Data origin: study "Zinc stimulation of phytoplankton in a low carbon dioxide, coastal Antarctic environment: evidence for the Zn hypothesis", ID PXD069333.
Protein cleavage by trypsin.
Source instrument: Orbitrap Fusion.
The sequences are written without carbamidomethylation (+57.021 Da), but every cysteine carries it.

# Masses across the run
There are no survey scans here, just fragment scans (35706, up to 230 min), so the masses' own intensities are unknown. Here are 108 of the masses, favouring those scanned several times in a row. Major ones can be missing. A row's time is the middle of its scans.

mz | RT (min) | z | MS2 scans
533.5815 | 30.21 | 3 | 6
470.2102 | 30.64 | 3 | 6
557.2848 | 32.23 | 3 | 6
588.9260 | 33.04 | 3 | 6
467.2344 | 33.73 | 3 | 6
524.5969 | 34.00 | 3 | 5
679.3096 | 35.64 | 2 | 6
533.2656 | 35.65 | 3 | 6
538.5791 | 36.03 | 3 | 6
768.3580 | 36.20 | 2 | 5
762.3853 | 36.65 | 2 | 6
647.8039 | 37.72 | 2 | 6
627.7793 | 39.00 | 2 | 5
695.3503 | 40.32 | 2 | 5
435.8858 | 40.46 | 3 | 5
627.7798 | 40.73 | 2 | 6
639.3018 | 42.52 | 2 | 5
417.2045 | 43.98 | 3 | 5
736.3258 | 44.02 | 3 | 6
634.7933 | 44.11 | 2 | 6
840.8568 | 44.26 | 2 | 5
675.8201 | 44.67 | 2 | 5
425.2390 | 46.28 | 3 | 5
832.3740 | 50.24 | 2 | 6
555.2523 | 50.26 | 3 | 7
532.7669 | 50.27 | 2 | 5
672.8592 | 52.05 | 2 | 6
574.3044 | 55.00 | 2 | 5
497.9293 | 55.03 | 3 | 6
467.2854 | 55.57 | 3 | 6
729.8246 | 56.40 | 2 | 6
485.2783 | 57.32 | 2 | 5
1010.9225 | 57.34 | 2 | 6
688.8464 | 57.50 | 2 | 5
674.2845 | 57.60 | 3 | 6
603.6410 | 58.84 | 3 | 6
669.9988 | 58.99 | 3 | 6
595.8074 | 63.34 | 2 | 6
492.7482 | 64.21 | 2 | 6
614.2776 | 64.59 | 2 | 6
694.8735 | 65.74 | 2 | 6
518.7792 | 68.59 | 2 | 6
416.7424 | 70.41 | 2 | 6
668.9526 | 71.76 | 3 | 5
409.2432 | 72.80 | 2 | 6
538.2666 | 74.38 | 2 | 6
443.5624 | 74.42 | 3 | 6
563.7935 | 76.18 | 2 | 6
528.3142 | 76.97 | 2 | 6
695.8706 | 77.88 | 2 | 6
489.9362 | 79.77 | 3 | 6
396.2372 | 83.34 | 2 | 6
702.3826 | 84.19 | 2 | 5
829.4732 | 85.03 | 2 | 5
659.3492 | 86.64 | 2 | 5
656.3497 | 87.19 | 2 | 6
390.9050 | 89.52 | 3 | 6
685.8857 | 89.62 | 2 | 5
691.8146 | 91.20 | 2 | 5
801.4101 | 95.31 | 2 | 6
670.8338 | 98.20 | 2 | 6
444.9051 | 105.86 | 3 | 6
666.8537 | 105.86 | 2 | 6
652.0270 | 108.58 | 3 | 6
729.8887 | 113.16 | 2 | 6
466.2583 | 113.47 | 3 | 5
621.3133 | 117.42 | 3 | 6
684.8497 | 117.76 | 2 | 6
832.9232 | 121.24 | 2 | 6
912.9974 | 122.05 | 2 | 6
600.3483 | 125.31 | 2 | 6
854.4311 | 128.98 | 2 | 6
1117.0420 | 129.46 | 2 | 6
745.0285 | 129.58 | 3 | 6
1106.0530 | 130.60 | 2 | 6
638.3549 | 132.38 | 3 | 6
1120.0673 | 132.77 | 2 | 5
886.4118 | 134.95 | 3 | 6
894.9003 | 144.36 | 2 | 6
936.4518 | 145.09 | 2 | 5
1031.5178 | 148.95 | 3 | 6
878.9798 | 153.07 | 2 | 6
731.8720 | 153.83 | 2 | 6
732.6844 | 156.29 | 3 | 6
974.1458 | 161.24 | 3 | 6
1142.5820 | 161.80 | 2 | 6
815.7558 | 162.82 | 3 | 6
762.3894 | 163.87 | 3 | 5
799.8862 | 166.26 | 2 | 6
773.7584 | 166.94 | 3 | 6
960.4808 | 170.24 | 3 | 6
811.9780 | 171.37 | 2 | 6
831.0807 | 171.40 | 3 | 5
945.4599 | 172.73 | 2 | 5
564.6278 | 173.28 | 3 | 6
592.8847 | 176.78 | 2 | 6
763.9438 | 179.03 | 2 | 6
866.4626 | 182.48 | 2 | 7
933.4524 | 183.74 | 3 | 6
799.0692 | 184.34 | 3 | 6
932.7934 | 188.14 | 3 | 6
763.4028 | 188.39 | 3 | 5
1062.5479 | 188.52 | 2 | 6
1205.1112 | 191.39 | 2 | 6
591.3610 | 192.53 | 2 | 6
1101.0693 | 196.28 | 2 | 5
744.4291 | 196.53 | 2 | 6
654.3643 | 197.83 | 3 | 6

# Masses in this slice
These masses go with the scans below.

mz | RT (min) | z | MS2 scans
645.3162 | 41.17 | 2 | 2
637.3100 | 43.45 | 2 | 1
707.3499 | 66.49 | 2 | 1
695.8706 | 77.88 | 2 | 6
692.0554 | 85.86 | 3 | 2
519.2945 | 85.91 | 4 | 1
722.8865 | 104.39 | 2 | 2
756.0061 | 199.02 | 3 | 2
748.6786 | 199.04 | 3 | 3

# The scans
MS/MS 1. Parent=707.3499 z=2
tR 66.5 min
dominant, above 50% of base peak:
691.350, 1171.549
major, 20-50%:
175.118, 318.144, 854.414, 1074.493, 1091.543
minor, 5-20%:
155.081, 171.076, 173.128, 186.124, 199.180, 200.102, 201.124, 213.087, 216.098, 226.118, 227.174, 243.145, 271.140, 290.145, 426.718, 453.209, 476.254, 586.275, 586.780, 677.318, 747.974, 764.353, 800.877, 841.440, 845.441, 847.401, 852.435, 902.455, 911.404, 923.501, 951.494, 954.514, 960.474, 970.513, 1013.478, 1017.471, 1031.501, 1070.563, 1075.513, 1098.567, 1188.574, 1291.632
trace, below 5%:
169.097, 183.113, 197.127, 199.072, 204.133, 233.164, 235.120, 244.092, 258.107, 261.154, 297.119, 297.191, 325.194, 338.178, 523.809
Possible identities:
1. GGKPGYYPSFQGR: very high
Annotated peaks: 1171.549 (y10); 691.350 (y6); 1074.493 (y9); 175.118 (y1); 854.414 (y7); 318.144 (internal PGY); 243.145 (b3); 1017.471 (y8); 226.118 (b3-NH3); 586.780 (y10 2+ isotope); 586.275 (y10 2+)

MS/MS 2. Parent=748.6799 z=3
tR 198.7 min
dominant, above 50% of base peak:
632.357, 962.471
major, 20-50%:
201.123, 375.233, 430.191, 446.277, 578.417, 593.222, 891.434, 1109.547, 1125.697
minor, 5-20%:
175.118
Possible identities: not identified

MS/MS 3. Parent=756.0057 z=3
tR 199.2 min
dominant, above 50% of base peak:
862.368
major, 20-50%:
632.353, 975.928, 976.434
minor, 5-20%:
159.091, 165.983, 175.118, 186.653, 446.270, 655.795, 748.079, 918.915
Possible identities:
1. SDINLPCGM(ox)FFAQDWASLR, carrying a sodium ion in place of a proton (+21.982 Da) at an undetermined site: very low
Annotated peaks: 862.368 (y14 2+); 632.353 (y5); 976.434 (y16 2+ isotope); 975.928 (y16 2+); 446.270 (y4); 918.915 (y15 2+); 159.091 (Imm-W); 175.118 (y1)

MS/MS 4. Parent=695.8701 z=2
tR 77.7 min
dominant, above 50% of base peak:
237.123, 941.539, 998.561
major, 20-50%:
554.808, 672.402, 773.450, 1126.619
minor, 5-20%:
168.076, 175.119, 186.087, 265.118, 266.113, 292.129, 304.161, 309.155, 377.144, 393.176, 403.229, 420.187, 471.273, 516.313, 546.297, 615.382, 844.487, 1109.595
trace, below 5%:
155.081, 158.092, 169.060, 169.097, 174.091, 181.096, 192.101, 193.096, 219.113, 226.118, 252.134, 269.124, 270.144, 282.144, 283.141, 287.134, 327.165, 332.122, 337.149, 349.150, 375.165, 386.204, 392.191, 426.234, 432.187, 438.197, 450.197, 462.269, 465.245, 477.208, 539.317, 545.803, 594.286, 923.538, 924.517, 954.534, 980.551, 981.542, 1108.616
Possible identities:
1. TYQGPATGVIVER: very high
Annotated peaks: 998.561 (y10); 237.123 (a2); 941.539 (y9); 672.402 (y6); 554.808 (y11-H2O 2+); 773.450 (y7); 1126.619 (y11); 1109.595 (y11-NH3); 265.118 (b2); 516.313 (y4); 175.119 (y1); 403.229 (y3); 844.487 (y8); 186.087 (internal QG); 292.129 (internal YQ); 471.273 (y9 2+); 304.161 (y2); 393.176 (b3); 615.382 (y5); 462.269 (y9-H2O 2+); 450.197 (b4); 981.542 (y10-NH3); 980.551 (y10-H2O); 252.134 (internal PAT-H2O); 375.165 (b3-H2O); 349.150 (internal YQG); 1108.616 (y11-H2O); 287.134 (y2-NH3); 426.234 (internal PATGV); 158.092 (y1-NH3); 169.097 (internal PA); 924.517 (y9-NH3); 327.165 (internal GPAT); 386.204 (y3-NH3); 270.144 (internal PAT); 226.118 (internal GPA); 155.081 (internal GP); 432.187 (b4-H2O); 283.141 (internal QGP); 539.317 (internal PATGVI)

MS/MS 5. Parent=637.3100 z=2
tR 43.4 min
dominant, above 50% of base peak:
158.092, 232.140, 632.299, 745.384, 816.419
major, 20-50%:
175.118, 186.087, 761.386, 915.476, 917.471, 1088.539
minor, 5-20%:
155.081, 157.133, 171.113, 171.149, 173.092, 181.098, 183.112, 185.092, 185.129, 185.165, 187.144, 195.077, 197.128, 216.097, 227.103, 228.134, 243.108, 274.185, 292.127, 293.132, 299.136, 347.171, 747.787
Possible identities:
1. NAGNTALGVEDGR: very high
Annotated peaks: 632.299 (y6); 232.140 (y2); 816.419 (y8); 158.092 (a2); 745.384 (y7); 917.471 (y9); 186.087 (b2); 1088.539 (y11); 175.118 (y1); 155.081 (internal TA-H2O); 171.113 (internal LG); 216.097 (internal NT); 347.171 (y3); 185.129 (internal AL); 243.108 (b3); 157.133 (internal AL-CO); 173.092 (internal TA)

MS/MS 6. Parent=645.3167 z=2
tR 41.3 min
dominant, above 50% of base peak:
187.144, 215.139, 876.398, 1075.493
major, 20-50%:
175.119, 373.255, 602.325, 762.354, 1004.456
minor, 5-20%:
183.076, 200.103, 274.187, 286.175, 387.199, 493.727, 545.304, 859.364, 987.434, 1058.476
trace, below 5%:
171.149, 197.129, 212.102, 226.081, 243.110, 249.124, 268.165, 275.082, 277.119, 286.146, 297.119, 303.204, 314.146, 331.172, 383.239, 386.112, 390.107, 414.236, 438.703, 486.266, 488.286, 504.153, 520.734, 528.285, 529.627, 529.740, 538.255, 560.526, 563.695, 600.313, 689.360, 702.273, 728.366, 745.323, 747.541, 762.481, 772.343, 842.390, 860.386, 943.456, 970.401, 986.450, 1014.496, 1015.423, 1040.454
Possible identities:
1. TLAQNCGGDVVR: moderate
Annotated peaks: 187.144 (a2); 876.398 (y8); 215.139 (b2); 1075.493 (y10); 602.325 (y6); 762.354 (y7); 1004.456 (y9); 175.119 (y1); 373.255 (y3); 200.103 (internal AQ); 987.434 (y9-NH3); 286.175 (b3); 545.304 (y5); 493.727 (y9-H2O 2+); 859.364 (y8-NH3); 274.187 (y2); 1058.476 (y10-NH3); 529.740 (y10-NH3 2+); 268.165 (b3-H2O); 314.146 (internal AQN); 275.082 (internal NC); 488.286 (y4); 243.110 (internal QN); 414.236 (b4); 986.450 (y9-H2O); 745.323 (b7); 390.107 (internal CGGD); 538.255 (y10 2+); 197.129 (b2-H2O); 438.703 (y8 2+)

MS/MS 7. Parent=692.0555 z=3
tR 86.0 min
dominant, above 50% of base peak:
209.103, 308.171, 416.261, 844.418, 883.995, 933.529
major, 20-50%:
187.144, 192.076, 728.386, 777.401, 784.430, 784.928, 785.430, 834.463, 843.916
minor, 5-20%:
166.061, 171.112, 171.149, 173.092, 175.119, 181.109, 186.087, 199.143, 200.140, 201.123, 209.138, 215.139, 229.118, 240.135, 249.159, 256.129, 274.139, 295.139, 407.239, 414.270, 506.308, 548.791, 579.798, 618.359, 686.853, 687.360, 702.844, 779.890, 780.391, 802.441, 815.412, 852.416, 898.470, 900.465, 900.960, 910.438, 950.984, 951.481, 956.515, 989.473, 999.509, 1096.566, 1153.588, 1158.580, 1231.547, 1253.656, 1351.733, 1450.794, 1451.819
Possible identities:
1. AHVVVIAATNRPNSIDGALR: high
Annotated peaks: 209.103 (b2); 308.171 (b3); 883.995 (y17 2+); 933.529 (y18 2+); 416.261 (y4); 834.463 (y16 2+); 785.430 (y15 2+ isotope); 784.928 (y15 2+); 728.386 (y14 2+); 175.119 (y1); 173.092 (internal AT); 181.109 (a2); 407.239 (b4); 171.149 (internal VV-CO); 506.308 (b5); 199.143 (internal VV); 229.118 (internal ID); 201.123 (internal SI)

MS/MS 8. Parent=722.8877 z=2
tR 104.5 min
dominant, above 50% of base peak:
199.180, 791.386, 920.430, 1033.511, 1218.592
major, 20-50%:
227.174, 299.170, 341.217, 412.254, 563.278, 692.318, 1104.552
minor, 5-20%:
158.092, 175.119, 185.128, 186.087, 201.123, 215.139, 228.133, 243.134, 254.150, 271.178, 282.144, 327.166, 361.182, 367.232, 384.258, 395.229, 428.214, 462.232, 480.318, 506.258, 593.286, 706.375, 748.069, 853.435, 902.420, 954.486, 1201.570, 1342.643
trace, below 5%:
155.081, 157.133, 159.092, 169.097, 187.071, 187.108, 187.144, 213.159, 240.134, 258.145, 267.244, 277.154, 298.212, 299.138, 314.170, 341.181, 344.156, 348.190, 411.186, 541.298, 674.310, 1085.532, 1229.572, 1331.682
Possible identities: no confident match

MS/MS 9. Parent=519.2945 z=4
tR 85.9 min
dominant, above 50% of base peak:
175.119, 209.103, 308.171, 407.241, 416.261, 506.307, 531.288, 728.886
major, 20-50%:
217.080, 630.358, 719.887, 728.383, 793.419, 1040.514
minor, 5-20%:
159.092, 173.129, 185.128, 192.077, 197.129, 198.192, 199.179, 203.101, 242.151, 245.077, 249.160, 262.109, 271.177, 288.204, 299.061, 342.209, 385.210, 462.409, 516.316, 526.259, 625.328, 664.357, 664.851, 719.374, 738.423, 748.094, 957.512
The same neutral mass as scan 7, in a different charge state and at about the same time. Shared peaks include scan 7's b2, b3, b4, b5, y1, y4 and y14 2+.
Possible identities:
1. AHVVVIAATNRPNSIDGALR: high
Annotated peaks: 531.288 (y5); 416.261 (y4); 308.171 (b3); 209.103 (b2); 407.241 (b4); 506.307 (b5); 728.886 (y14 2+ isotope); 175.119 (y1); 728.383 (y14 2+); 719.374 (y14-H2O 2+); 271.177 (y2-NH3); 342.209 (y3-NH3); 288.204 (y2); 242.151 (internal GAL); 185.128 (internal IA)

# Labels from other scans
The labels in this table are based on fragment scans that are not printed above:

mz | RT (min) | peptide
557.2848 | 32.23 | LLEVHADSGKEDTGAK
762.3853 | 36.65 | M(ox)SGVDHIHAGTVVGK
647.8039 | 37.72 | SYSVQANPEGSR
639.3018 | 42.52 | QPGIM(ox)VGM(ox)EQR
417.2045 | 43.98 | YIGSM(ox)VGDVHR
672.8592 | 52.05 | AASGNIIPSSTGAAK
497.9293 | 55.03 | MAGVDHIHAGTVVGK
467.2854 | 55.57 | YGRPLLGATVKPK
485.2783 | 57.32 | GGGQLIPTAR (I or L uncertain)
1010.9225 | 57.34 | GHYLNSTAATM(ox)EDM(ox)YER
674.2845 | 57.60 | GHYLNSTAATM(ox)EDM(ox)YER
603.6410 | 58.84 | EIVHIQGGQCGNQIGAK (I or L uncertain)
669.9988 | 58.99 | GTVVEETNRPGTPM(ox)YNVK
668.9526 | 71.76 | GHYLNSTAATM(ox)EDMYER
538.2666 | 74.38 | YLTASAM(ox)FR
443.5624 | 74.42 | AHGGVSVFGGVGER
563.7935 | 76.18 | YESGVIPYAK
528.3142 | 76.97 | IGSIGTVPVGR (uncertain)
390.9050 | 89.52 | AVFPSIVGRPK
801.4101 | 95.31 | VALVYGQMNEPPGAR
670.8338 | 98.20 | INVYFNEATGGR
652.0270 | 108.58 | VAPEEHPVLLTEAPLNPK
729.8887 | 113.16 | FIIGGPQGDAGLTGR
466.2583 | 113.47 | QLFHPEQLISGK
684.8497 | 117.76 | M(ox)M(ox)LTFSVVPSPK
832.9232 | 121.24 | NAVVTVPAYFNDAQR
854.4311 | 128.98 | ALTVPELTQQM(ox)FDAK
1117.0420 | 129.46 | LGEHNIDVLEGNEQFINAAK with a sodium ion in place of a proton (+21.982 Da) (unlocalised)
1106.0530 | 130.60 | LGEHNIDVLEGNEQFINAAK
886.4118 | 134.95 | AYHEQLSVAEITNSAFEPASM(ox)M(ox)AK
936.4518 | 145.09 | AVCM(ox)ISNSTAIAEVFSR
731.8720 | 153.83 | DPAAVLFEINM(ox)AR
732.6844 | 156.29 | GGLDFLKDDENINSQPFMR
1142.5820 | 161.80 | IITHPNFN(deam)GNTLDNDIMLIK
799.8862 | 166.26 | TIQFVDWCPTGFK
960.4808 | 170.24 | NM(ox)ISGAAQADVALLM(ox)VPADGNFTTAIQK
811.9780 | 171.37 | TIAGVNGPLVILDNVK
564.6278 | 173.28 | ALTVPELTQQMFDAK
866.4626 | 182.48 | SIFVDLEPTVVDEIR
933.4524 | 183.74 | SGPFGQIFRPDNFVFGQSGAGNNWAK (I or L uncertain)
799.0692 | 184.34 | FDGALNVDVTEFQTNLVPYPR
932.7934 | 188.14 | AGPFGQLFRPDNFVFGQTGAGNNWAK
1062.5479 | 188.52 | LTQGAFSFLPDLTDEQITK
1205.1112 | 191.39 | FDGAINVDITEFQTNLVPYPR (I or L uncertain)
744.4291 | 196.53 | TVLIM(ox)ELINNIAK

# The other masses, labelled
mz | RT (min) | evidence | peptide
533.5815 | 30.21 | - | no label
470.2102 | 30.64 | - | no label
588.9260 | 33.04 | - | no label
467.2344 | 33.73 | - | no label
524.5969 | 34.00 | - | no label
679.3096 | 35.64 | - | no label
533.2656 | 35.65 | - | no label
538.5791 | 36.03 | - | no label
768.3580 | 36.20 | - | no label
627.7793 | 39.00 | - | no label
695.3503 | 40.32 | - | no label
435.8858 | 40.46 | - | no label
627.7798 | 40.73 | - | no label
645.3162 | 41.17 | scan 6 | TLAQNCGGDVVR (uncertain)
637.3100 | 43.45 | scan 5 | NAGNTALGVEDGR
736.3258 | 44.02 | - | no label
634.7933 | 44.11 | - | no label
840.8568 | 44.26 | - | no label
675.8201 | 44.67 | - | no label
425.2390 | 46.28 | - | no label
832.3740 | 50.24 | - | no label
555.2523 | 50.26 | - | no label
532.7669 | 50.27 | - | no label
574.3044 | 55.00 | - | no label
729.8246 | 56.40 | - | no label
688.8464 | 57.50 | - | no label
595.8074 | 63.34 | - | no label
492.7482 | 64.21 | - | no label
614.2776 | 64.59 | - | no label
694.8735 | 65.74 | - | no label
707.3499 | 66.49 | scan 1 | GGKPGYYPSFQGR
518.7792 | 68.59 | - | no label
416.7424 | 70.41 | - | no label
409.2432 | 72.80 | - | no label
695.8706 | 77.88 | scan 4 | TYQGPATGVIVER
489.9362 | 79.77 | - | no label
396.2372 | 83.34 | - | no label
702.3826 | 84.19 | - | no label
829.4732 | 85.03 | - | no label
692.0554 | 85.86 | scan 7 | AHVVVIAATNRPNSIDGALR
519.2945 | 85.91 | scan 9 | AHVVVIAATNRPNSIDGALR
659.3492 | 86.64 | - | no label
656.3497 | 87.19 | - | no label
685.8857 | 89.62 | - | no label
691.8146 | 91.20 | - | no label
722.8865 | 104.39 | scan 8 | no label
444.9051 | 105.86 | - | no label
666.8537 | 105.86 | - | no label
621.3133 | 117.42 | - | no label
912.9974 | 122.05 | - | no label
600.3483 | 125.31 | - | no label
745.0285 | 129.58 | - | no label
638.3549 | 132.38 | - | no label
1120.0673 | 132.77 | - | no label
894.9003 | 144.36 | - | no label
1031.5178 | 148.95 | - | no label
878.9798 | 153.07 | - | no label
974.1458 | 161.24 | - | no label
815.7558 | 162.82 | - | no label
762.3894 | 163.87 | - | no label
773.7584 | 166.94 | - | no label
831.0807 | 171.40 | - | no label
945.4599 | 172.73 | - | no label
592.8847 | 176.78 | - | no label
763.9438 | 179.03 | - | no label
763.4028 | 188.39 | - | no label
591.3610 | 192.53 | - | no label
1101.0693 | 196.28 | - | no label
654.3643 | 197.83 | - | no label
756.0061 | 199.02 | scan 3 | SDINLPCGM(ox)FFAQDWASLR + a sodium ion in place of a proton (+21.982 Da) (site open) (only a guess)
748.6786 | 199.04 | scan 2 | no label